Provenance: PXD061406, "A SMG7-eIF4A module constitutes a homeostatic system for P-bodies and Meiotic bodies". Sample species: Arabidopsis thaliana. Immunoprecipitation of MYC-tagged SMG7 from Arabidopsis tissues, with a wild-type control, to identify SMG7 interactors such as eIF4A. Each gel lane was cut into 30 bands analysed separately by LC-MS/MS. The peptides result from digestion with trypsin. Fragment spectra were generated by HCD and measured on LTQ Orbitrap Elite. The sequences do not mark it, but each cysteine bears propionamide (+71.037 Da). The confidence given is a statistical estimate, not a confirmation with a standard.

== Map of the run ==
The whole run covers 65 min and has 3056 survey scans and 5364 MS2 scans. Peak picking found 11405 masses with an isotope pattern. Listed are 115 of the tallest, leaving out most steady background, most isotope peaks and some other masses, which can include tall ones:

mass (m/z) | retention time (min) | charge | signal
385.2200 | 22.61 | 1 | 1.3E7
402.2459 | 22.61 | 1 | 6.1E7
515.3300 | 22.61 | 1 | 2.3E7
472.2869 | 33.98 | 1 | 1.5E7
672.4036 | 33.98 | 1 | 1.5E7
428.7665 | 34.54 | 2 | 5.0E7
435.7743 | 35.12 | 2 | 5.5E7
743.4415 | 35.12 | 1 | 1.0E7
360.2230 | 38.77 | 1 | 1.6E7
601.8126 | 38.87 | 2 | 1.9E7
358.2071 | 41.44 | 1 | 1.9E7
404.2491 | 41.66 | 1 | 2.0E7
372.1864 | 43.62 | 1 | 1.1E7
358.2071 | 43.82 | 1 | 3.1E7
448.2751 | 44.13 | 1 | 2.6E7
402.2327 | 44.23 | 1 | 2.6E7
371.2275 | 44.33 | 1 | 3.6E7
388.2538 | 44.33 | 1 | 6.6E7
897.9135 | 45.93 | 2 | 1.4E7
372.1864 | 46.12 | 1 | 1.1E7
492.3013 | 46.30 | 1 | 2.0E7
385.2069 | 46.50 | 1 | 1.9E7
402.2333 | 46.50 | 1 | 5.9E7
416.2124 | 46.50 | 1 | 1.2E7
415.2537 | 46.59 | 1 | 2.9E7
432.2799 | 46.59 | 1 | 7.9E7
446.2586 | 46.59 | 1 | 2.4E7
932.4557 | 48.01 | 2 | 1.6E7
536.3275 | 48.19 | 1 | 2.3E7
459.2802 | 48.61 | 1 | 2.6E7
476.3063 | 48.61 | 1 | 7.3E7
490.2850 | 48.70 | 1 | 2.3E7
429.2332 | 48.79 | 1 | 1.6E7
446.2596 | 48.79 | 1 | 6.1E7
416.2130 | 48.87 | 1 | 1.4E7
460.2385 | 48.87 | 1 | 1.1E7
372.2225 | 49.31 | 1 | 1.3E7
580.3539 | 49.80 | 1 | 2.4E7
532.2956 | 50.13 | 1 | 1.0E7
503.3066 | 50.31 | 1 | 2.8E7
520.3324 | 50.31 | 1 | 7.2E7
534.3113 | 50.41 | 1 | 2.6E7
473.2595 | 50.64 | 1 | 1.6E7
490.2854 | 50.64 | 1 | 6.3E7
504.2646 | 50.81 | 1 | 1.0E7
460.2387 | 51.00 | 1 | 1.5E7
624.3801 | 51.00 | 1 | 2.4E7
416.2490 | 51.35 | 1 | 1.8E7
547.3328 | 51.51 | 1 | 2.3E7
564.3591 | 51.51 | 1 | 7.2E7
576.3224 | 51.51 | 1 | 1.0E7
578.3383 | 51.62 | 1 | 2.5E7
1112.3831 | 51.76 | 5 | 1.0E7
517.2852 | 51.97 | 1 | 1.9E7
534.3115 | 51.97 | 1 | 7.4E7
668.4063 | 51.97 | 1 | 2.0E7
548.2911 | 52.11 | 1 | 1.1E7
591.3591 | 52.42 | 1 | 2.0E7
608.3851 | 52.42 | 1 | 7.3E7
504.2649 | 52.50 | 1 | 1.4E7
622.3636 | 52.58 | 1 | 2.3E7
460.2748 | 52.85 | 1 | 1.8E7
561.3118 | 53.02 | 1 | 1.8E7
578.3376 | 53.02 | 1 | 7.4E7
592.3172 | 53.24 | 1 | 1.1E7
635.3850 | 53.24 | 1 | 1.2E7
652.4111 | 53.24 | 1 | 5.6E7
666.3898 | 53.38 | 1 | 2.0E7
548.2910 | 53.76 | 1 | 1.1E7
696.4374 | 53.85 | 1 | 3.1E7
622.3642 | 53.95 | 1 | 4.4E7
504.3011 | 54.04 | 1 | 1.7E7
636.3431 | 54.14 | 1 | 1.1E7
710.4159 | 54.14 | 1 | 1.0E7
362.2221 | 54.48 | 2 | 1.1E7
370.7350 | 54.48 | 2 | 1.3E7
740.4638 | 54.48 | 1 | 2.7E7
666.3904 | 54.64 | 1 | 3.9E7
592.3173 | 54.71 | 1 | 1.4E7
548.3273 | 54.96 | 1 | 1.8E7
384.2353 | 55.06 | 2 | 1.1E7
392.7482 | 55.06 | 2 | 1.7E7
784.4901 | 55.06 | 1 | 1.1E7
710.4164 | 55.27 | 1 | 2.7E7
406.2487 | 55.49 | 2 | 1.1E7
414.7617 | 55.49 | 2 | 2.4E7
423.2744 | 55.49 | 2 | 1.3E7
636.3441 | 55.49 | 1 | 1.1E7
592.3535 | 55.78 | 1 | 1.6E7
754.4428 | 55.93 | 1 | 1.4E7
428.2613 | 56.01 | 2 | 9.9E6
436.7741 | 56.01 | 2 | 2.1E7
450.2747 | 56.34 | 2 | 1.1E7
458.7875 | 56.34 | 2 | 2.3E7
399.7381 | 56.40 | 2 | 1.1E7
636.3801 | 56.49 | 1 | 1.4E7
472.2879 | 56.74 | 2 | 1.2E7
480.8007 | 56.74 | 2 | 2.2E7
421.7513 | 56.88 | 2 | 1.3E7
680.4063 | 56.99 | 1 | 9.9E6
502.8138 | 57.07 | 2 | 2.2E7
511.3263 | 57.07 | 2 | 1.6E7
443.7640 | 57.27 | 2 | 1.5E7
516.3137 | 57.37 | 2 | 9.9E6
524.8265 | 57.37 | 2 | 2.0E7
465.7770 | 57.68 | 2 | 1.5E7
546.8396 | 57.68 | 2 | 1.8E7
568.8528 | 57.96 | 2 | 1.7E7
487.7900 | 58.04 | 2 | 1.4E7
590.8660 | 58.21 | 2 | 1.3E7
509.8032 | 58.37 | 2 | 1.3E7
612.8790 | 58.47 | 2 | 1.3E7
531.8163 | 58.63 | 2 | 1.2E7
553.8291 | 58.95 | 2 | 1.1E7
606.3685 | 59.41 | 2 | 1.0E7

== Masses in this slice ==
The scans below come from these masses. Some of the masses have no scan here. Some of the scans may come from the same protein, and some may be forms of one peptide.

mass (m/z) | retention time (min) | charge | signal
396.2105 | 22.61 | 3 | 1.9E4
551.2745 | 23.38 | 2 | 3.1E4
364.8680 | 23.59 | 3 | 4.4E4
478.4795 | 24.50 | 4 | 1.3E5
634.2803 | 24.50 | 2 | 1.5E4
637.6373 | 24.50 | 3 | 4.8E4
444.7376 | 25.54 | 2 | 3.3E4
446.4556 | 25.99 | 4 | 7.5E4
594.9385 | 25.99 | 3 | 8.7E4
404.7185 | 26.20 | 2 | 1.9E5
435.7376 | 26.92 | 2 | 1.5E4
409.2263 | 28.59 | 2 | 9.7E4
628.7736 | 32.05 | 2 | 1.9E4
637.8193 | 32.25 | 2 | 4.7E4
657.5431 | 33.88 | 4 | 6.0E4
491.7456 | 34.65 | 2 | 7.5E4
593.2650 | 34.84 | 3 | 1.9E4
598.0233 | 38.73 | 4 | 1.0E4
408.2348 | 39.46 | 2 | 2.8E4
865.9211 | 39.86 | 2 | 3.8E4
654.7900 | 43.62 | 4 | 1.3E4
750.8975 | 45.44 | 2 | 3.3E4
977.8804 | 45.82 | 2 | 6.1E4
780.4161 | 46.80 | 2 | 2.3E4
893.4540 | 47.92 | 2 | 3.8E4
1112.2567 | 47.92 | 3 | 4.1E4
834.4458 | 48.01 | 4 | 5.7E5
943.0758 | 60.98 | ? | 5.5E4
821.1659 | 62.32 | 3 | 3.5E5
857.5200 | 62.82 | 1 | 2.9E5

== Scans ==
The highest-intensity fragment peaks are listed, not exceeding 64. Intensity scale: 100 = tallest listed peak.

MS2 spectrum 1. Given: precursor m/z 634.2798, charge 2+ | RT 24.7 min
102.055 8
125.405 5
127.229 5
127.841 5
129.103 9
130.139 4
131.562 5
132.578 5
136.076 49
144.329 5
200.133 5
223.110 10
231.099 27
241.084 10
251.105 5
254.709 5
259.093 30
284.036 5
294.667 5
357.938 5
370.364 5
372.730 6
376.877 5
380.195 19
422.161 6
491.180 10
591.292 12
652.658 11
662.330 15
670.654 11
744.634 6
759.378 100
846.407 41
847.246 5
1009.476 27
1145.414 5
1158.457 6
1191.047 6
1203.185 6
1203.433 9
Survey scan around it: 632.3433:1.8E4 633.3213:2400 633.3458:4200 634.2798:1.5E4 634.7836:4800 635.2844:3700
Assignment: EEYSPASNQSR
Reliability: confident, 99%
Next best: n/a
From: Metal ion-binding protein (At3g62010, F4IX22)
Assignments:
102.055  a1
136.076  immonium Y
223.110  internal-YS-CO
231.099  a2
241.084  b2-H2O
251.105  internal-YS
259.093  b2
380.195  y7²⁺
422.161  b3
491.180  b4-H2O
591.292  y5
662.330  y6
759.378  y7
846.407  y8
1009.476  y9

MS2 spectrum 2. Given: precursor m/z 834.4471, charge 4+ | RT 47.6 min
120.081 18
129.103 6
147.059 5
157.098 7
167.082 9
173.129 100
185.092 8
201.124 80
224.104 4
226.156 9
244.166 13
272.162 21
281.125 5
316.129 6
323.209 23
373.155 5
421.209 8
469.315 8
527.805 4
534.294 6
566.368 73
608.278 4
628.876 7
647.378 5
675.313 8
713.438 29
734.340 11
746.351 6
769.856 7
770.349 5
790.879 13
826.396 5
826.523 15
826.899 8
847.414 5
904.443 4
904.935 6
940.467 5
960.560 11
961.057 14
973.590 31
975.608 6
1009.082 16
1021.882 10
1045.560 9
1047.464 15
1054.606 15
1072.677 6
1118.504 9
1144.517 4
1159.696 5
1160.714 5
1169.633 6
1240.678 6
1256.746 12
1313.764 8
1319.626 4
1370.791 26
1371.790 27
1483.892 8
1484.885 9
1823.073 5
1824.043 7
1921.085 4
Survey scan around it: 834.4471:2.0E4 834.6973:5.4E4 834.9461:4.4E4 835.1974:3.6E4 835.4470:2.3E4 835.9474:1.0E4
Assignment: TVAPSTCSKPTCPPPELLGGPSVFIFPPKPK
Reliability: confident, 99%
Next best: n/a
Assignments:
120.081  immonium F
129.103  y1-H2O
157.098  internal-PS-CO
167.082  internal-PS-H2O
173.129  a2
185.092  internal-PS
201.124  b2
226.156  y2-H2O
244.166  y2
272.162  b3
323.209  internal-PPK
373.155  internal-PTC
421.209  internal-PPPE
469.315  y4
534.294  internal-PPPEL
566.368  y5
628.876  y11²⁺
647.378  internal-PPPELL
675.313  internal-PSTCSK
713.438  y6
826.523  y7
960.560  y18²⁺
961.057  y18²⁺ isotope
973.590  y8
1009.082  y19²⁺
1021.882  y28³⁺
1045.560  y29³⁺
1159.696  y10
1256.746  y11
1313.764  y12
1370.791  y13
1371.790  y13 isotope
1823.073  y17

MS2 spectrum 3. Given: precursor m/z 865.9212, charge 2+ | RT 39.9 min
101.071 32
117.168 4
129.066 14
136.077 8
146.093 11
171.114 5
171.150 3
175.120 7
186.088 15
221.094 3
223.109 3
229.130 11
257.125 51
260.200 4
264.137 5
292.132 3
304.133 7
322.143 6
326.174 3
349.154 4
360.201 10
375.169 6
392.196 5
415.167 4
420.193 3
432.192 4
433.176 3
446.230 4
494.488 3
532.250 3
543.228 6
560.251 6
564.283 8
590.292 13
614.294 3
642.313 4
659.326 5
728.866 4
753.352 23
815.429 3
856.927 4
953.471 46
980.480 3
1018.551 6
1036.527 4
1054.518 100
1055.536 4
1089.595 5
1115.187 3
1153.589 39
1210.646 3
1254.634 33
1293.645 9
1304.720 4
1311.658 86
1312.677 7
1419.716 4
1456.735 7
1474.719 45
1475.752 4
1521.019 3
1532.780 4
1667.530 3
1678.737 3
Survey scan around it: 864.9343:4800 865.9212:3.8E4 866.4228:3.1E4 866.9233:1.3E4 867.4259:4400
Assignment: AGQYGTVTSLYTEANR
Reliability: confident, 99%
Next best: n/a
From: DEAD-box ATP-dependent RNA helicase 22 (RH22, Q944S1)
Assignments:
101.071  a2
129.066  b2
136.077  immonium Y
175.120  y1
186.088  internal-GQ
221.094  internal-YG
229.130  a3
257.125  b3
264.137  internal-QY-CO
292.132  internal-QY
304.133  internal-YGT-H2O
322.143  internal-YGT
349.154  internal-GQY
360.201  y3
392.196  a4
420.193  b4
560.251  b6-H2O
590.292  y5
728.866  y13-H2O²⁺
753.352  y6
953.471  y8
1054.518  y9
1153.589  y10
1254.634  y11
1293.645  y12-H2O
1311.658  y12
1474.719  y13

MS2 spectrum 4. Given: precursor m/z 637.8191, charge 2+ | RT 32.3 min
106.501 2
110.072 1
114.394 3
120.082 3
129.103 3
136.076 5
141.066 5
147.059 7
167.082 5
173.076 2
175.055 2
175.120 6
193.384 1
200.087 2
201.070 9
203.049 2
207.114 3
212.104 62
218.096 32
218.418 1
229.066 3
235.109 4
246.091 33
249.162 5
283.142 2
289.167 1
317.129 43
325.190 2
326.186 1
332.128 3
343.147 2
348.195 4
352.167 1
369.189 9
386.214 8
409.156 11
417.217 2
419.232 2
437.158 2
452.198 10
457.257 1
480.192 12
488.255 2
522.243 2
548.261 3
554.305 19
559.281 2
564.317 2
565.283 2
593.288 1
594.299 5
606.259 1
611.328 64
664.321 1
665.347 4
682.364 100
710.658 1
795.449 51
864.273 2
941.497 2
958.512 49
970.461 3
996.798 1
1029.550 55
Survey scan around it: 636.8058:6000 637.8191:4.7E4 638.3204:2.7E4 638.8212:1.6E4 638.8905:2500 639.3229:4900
Assignment: ACAYIAGPAPNR
Reliability: confident, 99%
Next best: n/a
From: Stromal processing peptidase, chloroplastic (SPP, Q9FIH8)
Assignments:
136.076  immonium Y
175.120  y1
207.114  internal-AY-CO
212.104  internal-PN
218.096  a2
235.109  internal-AY
246.091  b2
283.142  internal-APN
317.129  b3
348.195  internal-AYI
369.189  y3-NH3
386.214  y3
409.156  internal-CAY
419.232  internal-AYIA
452.198  a4
457.257  y4
480.192  b4
522.243  internal-CAYI
554.305  y5
594.299  y6-NH3
611.328  y6
664.321  b6
682.364  y7
795.449  y8
958.512  y9
1029.550  y10

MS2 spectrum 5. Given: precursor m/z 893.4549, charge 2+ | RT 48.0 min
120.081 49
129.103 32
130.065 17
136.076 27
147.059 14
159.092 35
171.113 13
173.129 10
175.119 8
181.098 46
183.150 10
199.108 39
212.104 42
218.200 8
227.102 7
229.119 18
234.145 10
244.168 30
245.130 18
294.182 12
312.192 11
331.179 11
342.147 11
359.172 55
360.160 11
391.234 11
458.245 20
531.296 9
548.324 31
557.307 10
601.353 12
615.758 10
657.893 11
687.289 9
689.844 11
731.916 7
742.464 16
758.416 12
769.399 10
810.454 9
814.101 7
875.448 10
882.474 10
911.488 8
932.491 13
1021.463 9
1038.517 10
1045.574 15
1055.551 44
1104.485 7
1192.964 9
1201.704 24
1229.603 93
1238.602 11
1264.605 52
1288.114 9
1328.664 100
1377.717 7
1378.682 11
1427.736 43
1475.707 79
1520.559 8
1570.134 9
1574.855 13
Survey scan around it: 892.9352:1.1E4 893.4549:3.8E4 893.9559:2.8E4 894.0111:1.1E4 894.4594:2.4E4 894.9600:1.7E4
Assignment: NPFVVCGSTYVPIYR
Reliability: confident, 99%
Next best: n/a
From: Coatomer subunit alpha-1 (At1g62020, Q94A40)
Assignments:
120.081  immonium F
136.076  immonium Y
175.119  y1
212.104  b2
245.130  internal-PF
331.179  a3
342.147  b3-NH3
359.172  b3
458.245  b4
531.296  y4-NH3
548.324  y4
557.307  b5
810.454  y6
911.488  y7
1038.517  y9-NH3
1055.551  y9
1229.603  y10
1238.602  b11
1328.664  y11
1427.736  y12

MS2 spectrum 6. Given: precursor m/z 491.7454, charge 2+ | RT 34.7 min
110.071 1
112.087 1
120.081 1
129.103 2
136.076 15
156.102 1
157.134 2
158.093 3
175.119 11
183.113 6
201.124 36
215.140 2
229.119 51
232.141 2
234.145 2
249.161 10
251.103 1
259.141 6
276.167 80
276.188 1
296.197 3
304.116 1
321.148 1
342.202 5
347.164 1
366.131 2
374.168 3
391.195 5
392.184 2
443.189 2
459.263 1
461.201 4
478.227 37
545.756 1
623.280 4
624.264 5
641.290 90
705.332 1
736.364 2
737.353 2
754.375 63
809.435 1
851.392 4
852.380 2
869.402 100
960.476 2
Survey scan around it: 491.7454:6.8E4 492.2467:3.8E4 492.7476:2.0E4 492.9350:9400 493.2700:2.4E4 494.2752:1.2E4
Assignment: IDIYSDTR
Reliability: confident, 99%
Next best: n/a
From: Zinc finger CCCH domain-containing protein 21 (At2g20280, Q9SK74)
Assignments:
112.087  immonium R-NH3
136.076  immonium Y
158.093  y1-NH3
175.119  y1
201.124  a2
229.119  b2
251.103  internal-YS
259.141  y2-NH3
276.167  y2
304.116  internal-SDT
321.148  y5²⁺
342.202  b3
366.131  internal-YSD
374.168  y3-NH3
391.195  y3
392.184  internal-DIY
461.201  y4-NH3
478.227  y4
623.280  y5-H2O
624.264  y5-NH3
641.290  y5
736.364  y6-H2O
737.353  y6-NH3
754.375  y6
851.392  y7-H2O
852.380  y7-NH3
869.402  y7

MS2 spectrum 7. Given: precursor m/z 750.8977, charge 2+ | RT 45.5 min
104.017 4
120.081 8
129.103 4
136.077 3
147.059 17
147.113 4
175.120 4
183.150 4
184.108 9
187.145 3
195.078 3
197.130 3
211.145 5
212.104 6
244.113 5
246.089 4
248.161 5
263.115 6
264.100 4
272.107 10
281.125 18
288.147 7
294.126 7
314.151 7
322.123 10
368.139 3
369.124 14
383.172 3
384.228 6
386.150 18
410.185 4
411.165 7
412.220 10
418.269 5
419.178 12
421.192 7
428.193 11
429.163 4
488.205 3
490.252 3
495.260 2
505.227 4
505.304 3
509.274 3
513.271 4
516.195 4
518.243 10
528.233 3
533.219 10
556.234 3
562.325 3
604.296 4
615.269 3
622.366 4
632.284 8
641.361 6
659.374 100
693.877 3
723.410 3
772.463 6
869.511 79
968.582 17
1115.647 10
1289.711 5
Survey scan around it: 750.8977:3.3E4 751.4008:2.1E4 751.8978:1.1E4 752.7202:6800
Assignment: NPCFVPIPGSGLTK
Reliability: confident, 99%
Next best: n/a
From: Stromal processing peptidase, chloroplastic (SPP, Q9FIH8)
Assignments:
120.081  immonium F
129.103  y1-H2O
147.113  y1
183.150  internal-PI-CO
184.108  a2
195.078  b2-NH3
197.130  internal-VP
211.145  internal-PI
212.104  b2
244.113  internal-PC-CO
248.161  y2
272.107  internal-PC
294.126  internal-CF-CO
322.123  internal-CF
368.139  b3-H2O
369.124  b3-NH3
386.150  b3
412.220  internal-PGSGL
418.269  y4
419.178  internal-PCF
421.192  internal-CFV
505.227  a4
505.304  y5
509.274  internal-PIPGSG
513.271  internal-PGSGLT
516.195  b4-NH3
518.243  internal-PCFV
533.219  b4
562.325  y6
604.296  a5
615.269  b5-NH3
632.284  b5
641.361  y7-H2O
659.374  y7
693.877  y13²⁺
772.463  y8
869.511  y9
968.582  y10
1115.647  y11
1289.711  y12

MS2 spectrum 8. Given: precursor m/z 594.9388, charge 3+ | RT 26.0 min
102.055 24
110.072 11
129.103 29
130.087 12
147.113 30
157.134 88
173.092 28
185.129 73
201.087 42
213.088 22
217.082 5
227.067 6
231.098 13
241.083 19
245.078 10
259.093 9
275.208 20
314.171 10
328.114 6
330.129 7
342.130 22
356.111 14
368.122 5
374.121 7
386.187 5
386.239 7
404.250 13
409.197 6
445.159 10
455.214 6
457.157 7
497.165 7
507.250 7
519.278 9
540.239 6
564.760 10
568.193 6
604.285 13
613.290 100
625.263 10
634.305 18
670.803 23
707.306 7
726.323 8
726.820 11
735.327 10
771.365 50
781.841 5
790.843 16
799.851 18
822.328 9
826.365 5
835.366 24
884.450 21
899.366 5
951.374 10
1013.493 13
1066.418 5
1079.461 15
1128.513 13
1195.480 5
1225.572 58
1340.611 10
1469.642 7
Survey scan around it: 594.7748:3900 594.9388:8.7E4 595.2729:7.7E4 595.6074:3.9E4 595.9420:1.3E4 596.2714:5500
Assignment: LAEEDPDEIHDDEKK
Reliability: confident, 99%
Next best: n/a
From: Endoplasmin homolog (HSP90-7, Q9STX5)
Assignments:
102.055  immonium E
110.072  immonium H
129.103  y1-H2O
130.087  y1-NH3
147.113  y1
157.134  a2
173.092  internal-AE-CO
185.129  b2
201.087  internal-AE
213.088  internal-DP
217.082  internal-ED-CO
227.067  internal-ED-H2O
231.098  internal-EE-CO
241.083  internal-EE-H2O
245.078  internal-ED
259.093  internal-EE
275.208  y2
314.171  b3
328.114  internal-DPD
330.129  internal-AEE
342.130  internal-EDP
356.111  internal-EED-H2O
368.122  internal-HDD
374.121  internal-EED
386.187  y6²⁺
386.239  y3-H2O
404.250  y3
445.159  internal-AEED
455.214  internal-PDEI
457.157  internal-EDPD
497.165  internal-HDDE
507.250  y8²⁺
519.278  y4
564.760  y9²⁺
604.285  y10-H2O²⁺
613.290  y10²⁺
634.305  y5
670.803  y11²⁺
707.306  internal-PDEIHD
726.323  y12-H2O²⁺
726.820  y12-H2O²⁺ isotope
735.327  y12²⁺
771.365  y6
790.843  y13-H2O²⁺
799.851  y13²⁺
826.365  y14-H2O²⁺
835.366  y14²⁺
884.450  y7
899.366  b8
1013.493  y8
1128.513  y9
1225.572  y10
1340.611  y11
1469.642  y12

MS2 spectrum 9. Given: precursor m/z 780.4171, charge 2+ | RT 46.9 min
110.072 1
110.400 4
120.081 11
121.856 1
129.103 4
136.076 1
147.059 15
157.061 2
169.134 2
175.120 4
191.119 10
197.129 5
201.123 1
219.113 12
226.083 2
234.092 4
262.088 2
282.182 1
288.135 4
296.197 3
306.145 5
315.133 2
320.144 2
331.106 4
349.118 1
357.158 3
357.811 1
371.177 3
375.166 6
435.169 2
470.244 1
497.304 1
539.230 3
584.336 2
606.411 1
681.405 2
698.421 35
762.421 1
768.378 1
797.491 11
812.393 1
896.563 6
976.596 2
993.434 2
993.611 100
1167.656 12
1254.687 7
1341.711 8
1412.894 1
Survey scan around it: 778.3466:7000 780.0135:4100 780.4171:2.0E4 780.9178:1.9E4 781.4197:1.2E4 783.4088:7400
Assignment: AFSSCPVVPLAIER
Reliability: confident, 99%
Next best: n/a
From: Coatomer subunit alpha-1 (At1g62020, Q94A40)
Assignments:
120.081  immonium F
169.134  internal-PV-CO
175.120  y1
191.119  a2
197.129  internal-PV
219.113  b2
234.092  internal-SC-CO
262.088  internal-SC
282.182  internal-PLA
288.135  b3-H2O
296.197  internal-PVV
306.145  b3
331.106  internal-SSC-H2O
349.118  internal-SSC
371.177  internal-CPV
375.166  b4-H2O
470.244  internal-CPVV
497.304  y9²⁺
584.336  y10²⁺
698.421  y6
797.491  y7
896.563  y8
976.596  y9-NH3
993.611  y9
1167.656  y10
1254.687  y11
1341.711  y12

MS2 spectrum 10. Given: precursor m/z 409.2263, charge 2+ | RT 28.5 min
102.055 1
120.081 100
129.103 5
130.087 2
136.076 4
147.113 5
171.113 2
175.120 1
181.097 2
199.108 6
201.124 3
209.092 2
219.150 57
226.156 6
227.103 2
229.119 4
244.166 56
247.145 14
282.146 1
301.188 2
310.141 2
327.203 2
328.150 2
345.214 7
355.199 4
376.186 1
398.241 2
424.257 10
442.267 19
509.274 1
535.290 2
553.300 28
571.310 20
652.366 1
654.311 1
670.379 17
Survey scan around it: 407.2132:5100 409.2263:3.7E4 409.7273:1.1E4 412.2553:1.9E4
Assignment: FVEPTPK
Reliability: confident, 99%
Next best: n/a
From: Stromal processing peptidase, chloroplastic (SPP, Q9FIH8)
Assignments:
102.055  immonium E
120.081  immonium F
129.103  y1-H2O
130.087  y1-NH3
147.113  y1
171.113  internal-PT-CO
181.097  internal-PT-H2O
199.108  internal-PT
201.124  internal-VE-CO
209.092  internal-EP-H2O
219.150  a2
226.156  y2-H2O
227.103  internal-EP
229.119  internal-VE
244.166  y2
247.145  b2
310.141  internal-EPT-H2O
327.203  y3-H2O
328.150  internal-EPT
345.214  y3
376.186  b3
424.257  y4-H2O
442.267  y4
553.300  y5-H2O
571.310  y5
652.366  y6-H2O
670.379  y6

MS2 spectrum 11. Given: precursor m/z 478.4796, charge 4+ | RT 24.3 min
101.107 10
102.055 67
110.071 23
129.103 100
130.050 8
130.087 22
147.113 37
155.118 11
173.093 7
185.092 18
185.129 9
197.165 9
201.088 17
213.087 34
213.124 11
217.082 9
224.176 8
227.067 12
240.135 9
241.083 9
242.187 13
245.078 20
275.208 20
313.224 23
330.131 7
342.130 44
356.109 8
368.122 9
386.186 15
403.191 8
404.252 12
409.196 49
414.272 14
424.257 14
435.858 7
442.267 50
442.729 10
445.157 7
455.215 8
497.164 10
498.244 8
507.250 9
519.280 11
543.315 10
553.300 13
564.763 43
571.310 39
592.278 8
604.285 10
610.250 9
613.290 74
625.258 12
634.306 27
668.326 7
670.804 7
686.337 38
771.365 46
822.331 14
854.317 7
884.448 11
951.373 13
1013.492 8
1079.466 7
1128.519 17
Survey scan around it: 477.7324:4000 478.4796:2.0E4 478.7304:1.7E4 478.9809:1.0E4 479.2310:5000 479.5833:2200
Against scan 8, the neutral mass is about 128.09 Da heavier. Shared peaks include scan 8's y6²⁺, y7, y8, y8²⁺, y9, y9²⁺, y10²⁺ and y11²⁺. Moved by the same mass: that scan's b2 to 313.224 (b3 here), b3 to 442.267 (b4 here).
Assignment: KLAEEDPDEIHDDEKK
Reliability: confident, 99%
Next best: n/a
From: Endoplasmin homolog (HSP90-7, Q9STX5)
Assignments:
101.107  a1
102.055  immonium E
110.071  immonium H
129.103  y1-H2O
130.087  y1-NH3
147.113  y1
173.093  internal-AE-CO
185.092  internal-DP-CO
185.129  internal-LA
201.088  internal-AE
213.087  internal-DP
213.124  b4-NH3²⁺
217.082  internal-ED-CO
224.176  b2-H2O
227.067  internal-ED-H2O
242.187  b2
245.078  internal-ED
275.208  y2
313.224  b3
330.131  internal-AEE
342.130  internal-EDP
368.122  internal-HDD
386.186  y6²⁺
404.252  y3
409.196  y10³⁺
414.272  a4
424.257  b4-H2O
442.267  b4
442.729  y7²⁺
445.157  internal-AEED
455.215  internal-PDEI
497.164  internal-HDDE
498.244  y8-H2O²⁺
507.250  y8²⁺
519.280  y4
543.315  a5
553.300  b5-H2O
564.763  y9²⁺
571.310  b5
592.278  internal-PDEIH
604.285  y10-H2O²⁺
613.290  y10²⁺
634.306  y5
668.326  b6-H2O
670.804  y11²⁺
686.337  b6
771.365  y6
884.448  y7
1013.492  y8
1128.519  y9

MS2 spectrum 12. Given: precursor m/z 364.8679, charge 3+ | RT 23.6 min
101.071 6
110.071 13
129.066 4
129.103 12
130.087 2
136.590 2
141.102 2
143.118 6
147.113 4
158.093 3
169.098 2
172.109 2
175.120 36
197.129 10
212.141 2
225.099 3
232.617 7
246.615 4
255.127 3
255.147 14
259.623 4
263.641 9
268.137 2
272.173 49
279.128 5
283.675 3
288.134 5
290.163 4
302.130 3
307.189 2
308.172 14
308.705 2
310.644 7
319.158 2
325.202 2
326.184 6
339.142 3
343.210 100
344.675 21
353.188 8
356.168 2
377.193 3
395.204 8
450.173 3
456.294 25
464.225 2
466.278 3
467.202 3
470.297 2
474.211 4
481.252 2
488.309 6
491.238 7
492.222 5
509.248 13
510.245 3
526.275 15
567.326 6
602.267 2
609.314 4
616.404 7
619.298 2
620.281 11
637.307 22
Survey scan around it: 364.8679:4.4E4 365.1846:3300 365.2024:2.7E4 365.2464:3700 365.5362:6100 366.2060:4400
Assignment: GLHSNQIAPR
Reliability: confident, 99%
Next best: n/a
From: Stromal processing peptidase, chloroplastic (SPP, Q9FIH8)
Assignments:
101.071  immonium Q
110.071  immonium H
136.590  y2²⁺
141.102  internal-AP-CO
143.118  a2
158.093  y1-NH3
169.098  internal-AP
172.109  y3²⁺
175.120  y1
225.099  internal-HS
246.615  b5-NH3²⁺
255.127  b5²⁺
255.147  y2-NH3
272.173  y2
290.163  b3-H2O
308.172  b3
310.644  b6-NH3²⁺
319.158  b6²⁺
325.202  y3-H2O
326.184  y3-NH3
339.142  internal-HSN
343.210  y3
377.193  b4-H2O
395.204  b4
456.294  y4
467.202  internal-HSNQ
481.252  a5
491.238  b5-H2O
492.222  b5-NH3
509.248  b5
567.326  y5-NH3
609.314  a6
619.298  b6-H2O
620.281  b6-NH3
637.307  b6

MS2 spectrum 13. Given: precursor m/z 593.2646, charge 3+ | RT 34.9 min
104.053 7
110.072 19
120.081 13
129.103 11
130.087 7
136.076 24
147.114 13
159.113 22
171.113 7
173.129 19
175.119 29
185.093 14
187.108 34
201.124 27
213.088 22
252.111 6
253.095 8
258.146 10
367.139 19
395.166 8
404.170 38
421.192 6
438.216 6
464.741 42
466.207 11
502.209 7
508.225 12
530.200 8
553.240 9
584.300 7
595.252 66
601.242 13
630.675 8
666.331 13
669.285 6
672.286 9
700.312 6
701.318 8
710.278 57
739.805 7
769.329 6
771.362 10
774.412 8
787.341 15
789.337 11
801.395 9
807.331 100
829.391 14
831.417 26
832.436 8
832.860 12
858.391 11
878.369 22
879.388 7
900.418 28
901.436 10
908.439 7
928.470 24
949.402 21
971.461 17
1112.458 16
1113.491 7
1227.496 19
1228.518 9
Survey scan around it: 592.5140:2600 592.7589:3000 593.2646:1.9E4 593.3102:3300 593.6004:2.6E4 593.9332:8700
Assignment: LSVGGHDYAAPDSSMDR
Reliability: confident, 99%
Next best: n/a
From: Zinc finger CCCH domain-containing protein 17 (At2g02160, Q9ZUM0)
Assignments:
104.053  immonium M
110.072  immonium H
136.076  immonium Y
159.113  internal-SV-CO
173.129  a2
175.119  y1
185.093  internal-PD-CO
187.108  internal-SV
201.124  b2
213.088  internal-PD
252.111  internal-GGH
253.095  internal-HD
367.139  internal-GGHD
395.166  y7-H2O²⁺
404.170  y7²⁺
421.192  y3
466.207  y9-H2O²⁺
508.225  y4
595.252  y5
710.278  y6
739.805  y14²⁺
789.337  y15²⁺
801.395  a8
807.331  y7
829.391  b8
832.860  y16²⁺
878.369  y8
900.418  b9
949.402  y9
971.461  b10
1227.496  y11

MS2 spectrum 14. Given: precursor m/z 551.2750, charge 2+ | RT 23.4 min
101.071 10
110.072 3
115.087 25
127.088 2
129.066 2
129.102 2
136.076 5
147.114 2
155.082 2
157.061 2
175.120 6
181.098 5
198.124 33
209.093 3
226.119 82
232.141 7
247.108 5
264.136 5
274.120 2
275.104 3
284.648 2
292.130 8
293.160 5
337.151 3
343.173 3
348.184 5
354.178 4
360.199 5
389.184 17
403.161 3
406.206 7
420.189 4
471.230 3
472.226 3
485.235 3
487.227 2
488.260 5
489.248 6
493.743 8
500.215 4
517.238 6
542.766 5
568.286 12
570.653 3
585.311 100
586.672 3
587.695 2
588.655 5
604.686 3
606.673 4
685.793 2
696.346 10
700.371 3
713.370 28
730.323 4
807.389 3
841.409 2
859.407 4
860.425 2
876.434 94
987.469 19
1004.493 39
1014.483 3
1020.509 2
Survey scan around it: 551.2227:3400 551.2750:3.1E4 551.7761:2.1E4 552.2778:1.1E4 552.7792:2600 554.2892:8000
Assignment: PQYQPQQGR
Reliability: confident, 99%
Next best: n/a
From: F17A9.19 protein (F17A9.19, Q9M8Z6)
Assignments:
101.071  immonium Q
136.076  immonium Y
175.120  y1
198.124  a2
209.093  b2-NH3
226.119  b2
232.141  y2
264.136  internal-QY-CO
284.648  y5-NH3²⁺
292.130  internal-QY
293.160  y5²⁺
343.173  y3-NH3
354.178  internal-QPQ
360.199  y3
389.184  b3
420.189  internal-QYQ
471.230  y4-NH3
488.260  y4
489.248  a4
500.215  b4-NH3
517.238  b4
542.766  precursor-NH3²⁺
568.286  y5-NH3
585.311  y5
696.346  y6-NH3
713.370  y6
859.407  y7-NH3
876.434  y7
987.469  y8-NH3
1004.493  y8

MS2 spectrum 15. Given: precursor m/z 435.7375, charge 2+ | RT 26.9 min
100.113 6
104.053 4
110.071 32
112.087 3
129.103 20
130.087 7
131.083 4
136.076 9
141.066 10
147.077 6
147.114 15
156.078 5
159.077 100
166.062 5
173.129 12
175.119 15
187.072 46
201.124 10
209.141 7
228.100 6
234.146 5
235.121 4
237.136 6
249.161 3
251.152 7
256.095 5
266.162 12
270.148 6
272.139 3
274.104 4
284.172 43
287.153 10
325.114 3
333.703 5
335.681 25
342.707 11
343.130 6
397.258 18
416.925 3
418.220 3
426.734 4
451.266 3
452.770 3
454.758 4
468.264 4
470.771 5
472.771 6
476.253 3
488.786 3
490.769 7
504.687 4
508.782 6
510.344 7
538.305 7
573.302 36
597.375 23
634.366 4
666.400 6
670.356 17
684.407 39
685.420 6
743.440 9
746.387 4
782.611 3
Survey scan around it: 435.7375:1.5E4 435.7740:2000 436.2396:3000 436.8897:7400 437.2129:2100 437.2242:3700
Assignment: DASSIIHK
Reliability: confident, 99%
Next best: n/a
From: Uncharacterized protein AT4g22290 (At4g22290, O49634)
Assignments:
110.071  immonium H
129.103  y1-H2O
130.087  y1-NH3
147.114  y1
159.077  a2
173.129  internal-SI-CO
187.072  b2
201.124  internal-SI
251.152  internal-IH
256.095  b3-H2O
266.162  y2-H2O
274.104  b3
284.172  y2
333.703  y6-H2O²⁺
342.707  y6²⁺
343.130  b4-H2O
397.258  y3
426.734  precursor-H2O²⁺
451.266  internal-SIIH
510.344  y4
597.375  y5
666.400  y6-H2O
684.407  y6

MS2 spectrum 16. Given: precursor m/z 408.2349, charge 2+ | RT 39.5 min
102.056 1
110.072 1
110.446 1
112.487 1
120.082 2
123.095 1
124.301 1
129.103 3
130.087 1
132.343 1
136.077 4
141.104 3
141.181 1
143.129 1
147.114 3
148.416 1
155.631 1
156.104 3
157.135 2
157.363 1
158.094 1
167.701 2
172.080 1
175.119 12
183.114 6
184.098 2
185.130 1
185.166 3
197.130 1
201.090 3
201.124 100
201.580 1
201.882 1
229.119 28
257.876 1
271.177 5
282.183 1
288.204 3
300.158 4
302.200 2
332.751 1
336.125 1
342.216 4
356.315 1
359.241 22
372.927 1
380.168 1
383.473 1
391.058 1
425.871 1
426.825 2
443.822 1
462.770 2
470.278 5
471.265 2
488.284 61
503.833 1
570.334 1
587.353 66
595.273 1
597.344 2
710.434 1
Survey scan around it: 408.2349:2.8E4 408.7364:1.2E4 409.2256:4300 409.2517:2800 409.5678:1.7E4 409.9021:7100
Assignment: DLVEAIR
Reliability: fairly confident, 95%
Next best: n/a
From: DEAD-box ATP-dependent RNA helicase 22 (RH22, Q944S1)
Assignments:
102.056  immonium E
157.135  internal-AI-CO
158.094  y1-NH3
175.119  y1
185.130  internal-AI
201.090  internal-EA
201.124  a2
229.119  b2
271.177  y2-NH3
288.204  y2
300.158  internal-VEA
342.216  y3-NH3
359.241  y3
470.278  y4-H2O
488.284  y4
587.353  y5

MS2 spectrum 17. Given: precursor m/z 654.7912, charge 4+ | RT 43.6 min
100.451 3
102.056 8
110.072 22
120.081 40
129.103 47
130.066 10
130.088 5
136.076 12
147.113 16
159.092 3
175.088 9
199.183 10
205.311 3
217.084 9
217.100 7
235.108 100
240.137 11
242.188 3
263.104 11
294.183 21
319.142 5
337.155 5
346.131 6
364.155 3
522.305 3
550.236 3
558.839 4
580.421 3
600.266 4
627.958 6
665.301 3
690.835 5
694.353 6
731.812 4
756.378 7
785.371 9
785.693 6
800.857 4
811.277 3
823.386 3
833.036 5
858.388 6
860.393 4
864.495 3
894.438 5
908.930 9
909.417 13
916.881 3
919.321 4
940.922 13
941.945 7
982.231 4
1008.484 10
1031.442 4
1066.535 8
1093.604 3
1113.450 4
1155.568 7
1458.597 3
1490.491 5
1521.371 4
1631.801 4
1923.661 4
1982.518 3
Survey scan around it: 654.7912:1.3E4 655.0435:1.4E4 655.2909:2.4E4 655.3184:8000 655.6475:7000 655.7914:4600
Assignment: DFTDEKPM[Oxidation]AWSHFNAEGDVEFK
Reliability: leaning, 80%
Next best: n/a
From: Endoplasmin homolog (HSP90-7, Q9STX5), if the peptide is right
Assignments:
102.056  immonium E
110.072  immonium H
120.081  immonium F
129.103  y1-H2O
130.088  y1-NH3
147.113  y1
159.092  immonium W
217.084  internal-TD
235.108  a2
263.104  b2
294.183  y2
364.155  b3
522.305  y4
694.353  y6
785.371  y20³⁺
823.386  y7
894.438  y8
908.930  y16-CH4SO²⁺
940.922  y16²⁺
1008.484  y9

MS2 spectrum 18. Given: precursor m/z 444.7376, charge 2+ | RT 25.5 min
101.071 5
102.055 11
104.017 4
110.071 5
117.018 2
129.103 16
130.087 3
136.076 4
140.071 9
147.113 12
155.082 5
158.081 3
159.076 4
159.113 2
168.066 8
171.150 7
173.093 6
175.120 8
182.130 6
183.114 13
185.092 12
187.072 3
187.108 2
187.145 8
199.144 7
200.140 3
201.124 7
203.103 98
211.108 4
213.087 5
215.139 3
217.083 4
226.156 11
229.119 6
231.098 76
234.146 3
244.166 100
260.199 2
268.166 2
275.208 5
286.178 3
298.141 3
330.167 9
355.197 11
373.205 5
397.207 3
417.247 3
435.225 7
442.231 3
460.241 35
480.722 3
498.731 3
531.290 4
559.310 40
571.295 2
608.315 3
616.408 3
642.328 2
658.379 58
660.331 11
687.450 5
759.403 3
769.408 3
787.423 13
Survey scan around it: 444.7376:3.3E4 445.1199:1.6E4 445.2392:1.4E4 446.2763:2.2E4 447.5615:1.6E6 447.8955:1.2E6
Assignment: TEVVSEPK
Reliability: confident, 99%
Next best: n/a
From: Zinc finger CCCH domain-containing protein 17 (At2g02160, Q9ZUM0)
Assignments:
102.055  immonium E
129.103  y1-H2O
130.087  y1-NH3
147.113  y1
159.113  internal-VS-CO
171.150  internal-VV-CO
187.108  internal-VS
199.144  internal-VV
201.124  internal-EV-CO
203.103  a2
211.108  internal-EV-H2O
213.087  b2-H2O
217.083  internal-SE
226.156  y2-H2O
229.119  internal-EV
231.098  b2
244.166  y2
268.166  internal-VVS-H2O
286.178  internal-VVS
330.167  b3
355.197  y3-H2O
373.205  y3
442.231  y4-H2O
460.241  y4
559.310  y5
658.379  y6
769.408  y7-H2O
787.423  y7

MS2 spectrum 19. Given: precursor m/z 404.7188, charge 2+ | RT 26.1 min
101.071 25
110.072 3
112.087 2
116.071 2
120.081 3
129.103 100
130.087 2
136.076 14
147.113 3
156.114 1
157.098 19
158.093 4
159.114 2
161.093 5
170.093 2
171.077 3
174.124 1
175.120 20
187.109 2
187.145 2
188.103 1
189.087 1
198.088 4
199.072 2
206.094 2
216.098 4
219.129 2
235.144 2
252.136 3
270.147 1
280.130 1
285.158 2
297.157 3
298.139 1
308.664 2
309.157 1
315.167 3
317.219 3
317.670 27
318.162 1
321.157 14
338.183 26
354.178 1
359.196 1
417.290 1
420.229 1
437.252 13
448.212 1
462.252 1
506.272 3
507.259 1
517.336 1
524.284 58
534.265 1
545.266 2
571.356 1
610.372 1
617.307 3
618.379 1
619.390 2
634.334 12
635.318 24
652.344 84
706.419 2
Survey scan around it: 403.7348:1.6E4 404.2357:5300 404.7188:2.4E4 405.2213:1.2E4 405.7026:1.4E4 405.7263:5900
Assignment: GVQSYVR
Reliability: leaning, 75%
Next best: n/a
From: DUF241 domain protein (A0MFC2), if the peptide is right
Assignments:
101.071  immonium Q
112.087  immonium R-NH3
129.103  a2
136.076  immonium Y
157.098  b2
158.093  y1-NH3
175.120  y1
188.103  internal-QS-CO
198.088  internal-QS-H2O
216.098  internal-QS
285.158  b3
297.157  internal-VQS-H2O
315.167  internal-VQS
317.670  y5-H2O²⁺
318.162  y5-NH3²⁺
354.178  b4-H2O
420.229  y3-NH3
437.252  y3
506.272  y4-H2O
507.259  y4-NH3
524.284  y4
634.334  y5-H2O
635.318  y5-NH3
652.344  y5

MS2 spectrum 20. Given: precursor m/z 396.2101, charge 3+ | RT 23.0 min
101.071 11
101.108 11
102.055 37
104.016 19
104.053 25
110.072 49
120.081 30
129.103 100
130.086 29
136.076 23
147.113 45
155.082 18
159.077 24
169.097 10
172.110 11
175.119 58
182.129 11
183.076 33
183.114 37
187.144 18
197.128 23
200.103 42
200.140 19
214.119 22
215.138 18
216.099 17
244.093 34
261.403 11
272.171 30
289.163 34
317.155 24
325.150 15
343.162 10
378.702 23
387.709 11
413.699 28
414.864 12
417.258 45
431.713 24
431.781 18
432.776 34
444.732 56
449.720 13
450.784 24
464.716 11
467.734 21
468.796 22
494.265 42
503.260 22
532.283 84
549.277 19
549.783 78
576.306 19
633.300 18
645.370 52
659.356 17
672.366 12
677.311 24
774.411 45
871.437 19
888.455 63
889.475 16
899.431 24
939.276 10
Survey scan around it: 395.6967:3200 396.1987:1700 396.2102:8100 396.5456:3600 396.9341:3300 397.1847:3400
Assignment: AQVNELDKNR
Reliability: confident, 99%
Next best: n/a
From: Uncharacterized protein AT4g22290 (At4g22290, O49634)
Assignments:
101.071  immonium Q
101.108  immonium K
102.055  immonium E
172.110  a2
175.119  y1
183.076  b2-NH3
200.103  b2
289.163  y2
325.150  internal-VNE-H2O
343.162  internal-VNE
378.702  y6-H2O²⁺
387.709  y6²⁺
417.258  y3
444.732  y7²⁺
494.265  y8²⁺
532.283  y4
549.783  y9-NH3²⁺
645.370  y5
774.411  y6
888.455  y7

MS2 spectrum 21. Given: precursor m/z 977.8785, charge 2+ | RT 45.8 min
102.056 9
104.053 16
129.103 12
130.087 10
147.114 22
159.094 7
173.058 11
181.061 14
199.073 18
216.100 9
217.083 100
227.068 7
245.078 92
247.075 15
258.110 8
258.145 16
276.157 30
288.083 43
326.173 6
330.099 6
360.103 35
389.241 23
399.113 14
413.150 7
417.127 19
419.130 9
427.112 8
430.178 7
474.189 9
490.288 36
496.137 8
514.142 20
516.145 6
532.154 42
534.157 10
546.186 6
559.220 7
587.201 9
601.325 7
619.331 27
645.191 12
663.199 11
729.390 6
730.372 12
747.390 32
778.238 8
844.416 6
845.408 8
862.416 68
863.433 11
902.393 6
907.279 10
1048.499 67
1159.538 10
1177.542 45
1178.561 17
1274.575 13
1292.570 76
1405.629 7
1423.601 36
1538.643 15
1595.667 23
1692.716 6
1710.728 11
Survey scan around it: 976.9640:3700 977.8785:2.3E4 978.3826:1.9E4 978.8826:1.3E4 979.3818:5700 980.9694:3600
Assignment: DEDGDMDEWDQETLEK
Reliability: confident, 99%
Next best: n/a
From: Zinc finger CCCH domain-containing protein 21 (At2g20280, Q9SK74)
Assignments:
102.056  immonium E
104.053  immonium M
129.103  y1-H2O
130.087  y1-NH3
147.114  y1
159.094  immonium W
173.058  internal-DG
217.083  a2
227.068  b2-H2O
245.078  b2
247.075  internal-DM
258.110  internal-QE
258.145  y2-H2O
276.157  y2
288.083  internal-DGD
360.103  b3
389.241  y3
399.113  b4-H2O
417.127  b4
490.288  y4
514.142  b5-H2O
532.154  b5
546.186  internal-DEWD
559.220  internal-EWDQ
601.325  y5-H2O
619.331  y5
645.191  b6-H2O
663.199  b6
729.390  y6-H2O
730.372  y6-NH3
747.390  y6
844.416  y7-H2O
862.416  y7
1048.499  y8
1159.538  y9-H2O
1177.542  y9
1292.570  y10
1423.601  y11
1538.643  y12
1595.667  y13

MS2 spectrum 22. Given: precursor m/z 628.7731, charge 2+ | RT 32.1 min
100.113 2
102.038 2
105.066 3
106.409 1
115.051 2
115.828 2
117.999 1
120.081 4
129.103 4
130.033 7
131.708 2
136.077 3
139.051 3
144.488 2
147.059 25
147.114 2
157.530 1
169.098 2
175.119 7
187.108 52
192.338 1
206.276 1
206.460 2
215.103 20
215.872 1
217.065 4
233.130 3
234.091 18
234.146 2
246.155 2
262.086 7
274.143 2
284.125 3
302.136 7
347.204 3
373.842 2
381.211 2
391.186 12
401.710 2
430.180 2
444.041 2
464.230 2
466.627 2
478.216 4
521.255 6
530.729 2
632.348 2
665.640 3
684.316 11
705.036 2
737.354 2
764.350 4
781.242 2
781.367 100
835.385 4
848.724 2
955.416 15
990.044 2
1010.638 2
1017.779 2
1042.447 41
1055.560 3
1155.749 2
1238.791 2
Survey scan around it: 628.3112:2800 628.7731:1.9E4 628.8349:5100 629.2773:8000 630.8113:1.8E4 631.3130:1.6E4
Assignment: DVSCPYCTAR
Reliability: confident, 99%
Next best: n/a
From: Coatomer subunit alpha-1 (At1g62020, Q94A40)
Assignments:
136.077  immonium Y
175.119  y1
187.108  a2
215.103  b2
234.091  internal-SC-CO
246.155  y2
262.086  internal-SC
274.143  a3
284.125  b3-H2O
302.136  b3
347.204  y3
391.186  y6²⁺
478.216  y7²⁺
521.255  y4
684.316  y5
764.350  y6-NH3
781.367  y6
955.416  y7
1042.447  y8

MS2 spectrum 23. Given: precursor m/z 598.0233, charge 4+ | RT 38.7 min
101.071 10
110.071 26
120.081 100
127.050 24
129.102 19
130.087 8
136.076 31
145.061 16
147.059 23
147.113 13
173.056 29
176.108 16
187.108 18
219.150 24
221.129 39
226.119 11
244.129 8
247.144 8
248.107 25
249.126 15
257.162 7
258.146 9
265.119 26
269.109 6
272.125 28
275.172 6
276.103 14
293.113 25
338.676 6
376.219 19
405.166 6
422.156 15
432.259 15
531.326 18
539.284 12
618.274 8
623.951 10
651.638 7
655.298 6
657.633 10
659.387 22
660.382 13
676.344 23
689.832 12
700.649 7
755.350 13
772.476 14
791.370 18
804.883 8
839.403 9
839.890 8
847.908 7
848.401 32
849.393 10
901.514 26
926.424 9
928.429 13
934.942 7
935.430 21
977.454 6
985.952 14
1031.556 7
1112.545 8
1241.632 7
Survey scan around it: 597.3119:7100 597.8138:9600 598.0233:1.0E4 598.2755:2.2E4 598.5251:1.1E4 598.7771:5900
Assignment: GDVFTCSVMHEALHN[Deamidated]HYTQK
Reliability: confident, 99%
Next best: n/a
Assignments:
101.071  immonium Q
110.071  immonium H
120.081  immonium F
129.102  y1-H2O
130.087  y1-NH3
136.076  immonium Y
145.061  a2
147.113  y1
173.056  b2
187.108  internal-SV
219.150  internal-VF-CO
221.129  internal-FT-CO
226.119  y5³⁺
244.129  a3
247.144  internal-VF
248.107  internal-TC-CO
249.126  internal-FT
257.162  y2-H2O
258.146  y2-NH3
265.119  internal-YT
269.109  internal-MH
272.125  b3
275.172  y2
276.103  internal-TC
338.676  y5²⁺
376.219  y3
539.284  y4
623.951  y15³⁺
657.633  y16³⁺
676.344  y5
689.832  y11²⁺
755.350  y12²⁺
791.370  y6
804.883  y13²⁺
839.403  y14-H2O²⁺
839.890  y14-NH3²⁺
848.401  y14²⁺
926.424  y15-H2O²⁺
928.429  y7
935.430  y15²⁺
985.952  y16²⁺
1112.545  y9

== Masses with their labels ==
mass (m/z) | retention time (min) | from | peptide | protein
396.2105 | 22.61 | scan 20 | AQVNELDKNR | Uncharacterized protein AT4g22290 (O49634)
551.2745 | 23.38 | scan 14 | PQYQPQQGR | F17A9.19
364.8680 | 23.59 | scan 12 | GLHSNQIAPR | SPP
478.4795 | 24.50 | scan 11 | KLAEEDPDEIHDDEKK | HSP90-7
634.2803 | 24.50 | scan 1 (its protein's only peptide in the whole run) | EEYSPASNQSR | Metal ion-binding protein (F4IX22) (rests on one peptide)
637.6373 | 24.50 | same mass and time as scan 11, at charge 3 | KLAEEDPDEIHDDEKK | HSP90-7
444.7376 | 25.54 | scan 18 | TEVVSEPK | At2g02160
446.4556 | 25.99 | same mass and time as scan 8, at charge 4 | LAEEDPDEIHDDEKK | HSP90-7
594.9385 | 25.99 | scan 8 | LAEEDPDEIHDDEKK | HSP90-7
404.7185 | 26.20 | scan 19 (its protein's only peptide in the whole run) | GVQSYVR (uncertain) | DUF241 domain protein (A0MFC2), if the peptide is right (rests on one peptide)
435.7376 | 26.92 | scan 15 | DASSIIHK | Uncharacterized protein AT4g22290 (O49634)
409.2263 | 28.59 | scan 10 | FVEPTPK | SPP
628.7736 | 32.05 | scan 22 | DVSCPYCTAR | At1g62020
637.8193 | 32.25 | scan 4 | ACAYIAGPAPNR | SPP
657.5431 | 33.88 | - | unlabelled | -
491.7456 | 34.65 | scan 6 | IDIYSDTR | At2g20280
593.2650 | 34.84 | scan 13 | LSVGGHDYAAPDSSMDR | At2g02160
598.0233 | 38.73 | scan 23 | GDVFTCSVMHEALHN[Deamidated]HYTQK | -
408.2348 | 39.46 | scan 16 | DLVEAIR | RH22
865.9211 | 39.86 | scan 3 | AGQYGTVTSLYTEANR | RH22
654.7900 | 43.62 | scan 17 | DFTDEKPM[Oxidation]AWSHFNAEGDVEFK (uncertain) | HSP90-7, if the peptide is right
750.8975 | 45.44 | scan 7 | NPCFVPIPGSGLTK | SPP
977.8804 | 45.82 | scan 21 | DEDGDMDEWDQETLEK | At2g20280
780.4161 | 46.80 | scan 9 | AFSSCPVVPLAIER | At1g62020
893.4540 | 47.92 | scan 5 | NPFVVCGSTYVPIYR | At1g62020
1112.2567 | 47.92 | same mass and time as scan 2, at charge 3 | TVAPSTCSKPTCPPPELLGGPSVFIFPPKPK | -
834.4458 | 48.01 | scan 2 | TVAPSTCSKPTCPPPELLGGPSVFIFPPKPK | -
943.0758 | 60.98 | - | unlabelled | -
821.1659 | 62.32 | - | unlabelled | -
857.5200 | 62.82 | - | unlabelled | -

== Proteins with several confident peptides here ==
- Scans 3 and 16: 2 peptides of DEAD-box ATP-dependent RNA helicase 22 (RH22, Q944S1). These scans cover residues 517-539 of its 581 residues.
- Scans 4, 7, 10 and 12: 4 peptides of Stromal processing peptidase, chloroplastic (SPP, Q9FIH8). These scans cover residues 741-754, 918-924, 1009-1020 and 1138-1147 of its 1265 residues.
- Scans 5, 9 and 22: 3 peptides of Coatomer subunit alpha-1 (At1g62020, Q94A40). These scans cover residues 966-979, 1156-1170 and 1174-1183 of its 1216 residues.
- Scans 6 and 21: 2 peptides of Zinc finger CCCH domain-containing protein 21 (At2g20280, Q9SK74). These scans cover residues 123-146 of its 371 residues.
- Scans 8 and 11: 2 peptides of Endoplasmin homolog (HSP90-7, Q9STX5). These scans cover residues 481-496 of its 823 residues. Scan 17 may belong here too.
- Scans 13 and 18: 2 peptides of Zinc finger CCCH domain-containing protein 17 (At2g02160, Q9ZUM0). These scans cover residues 379-395 and 570-577 of its 669 residues.
- Scans 15 and 20: 2 peptides of Uncharacterized protein AT4g22290 (At4g22290, O49634). These scans cover residues 690-699 and 760-767 of its 974 residues.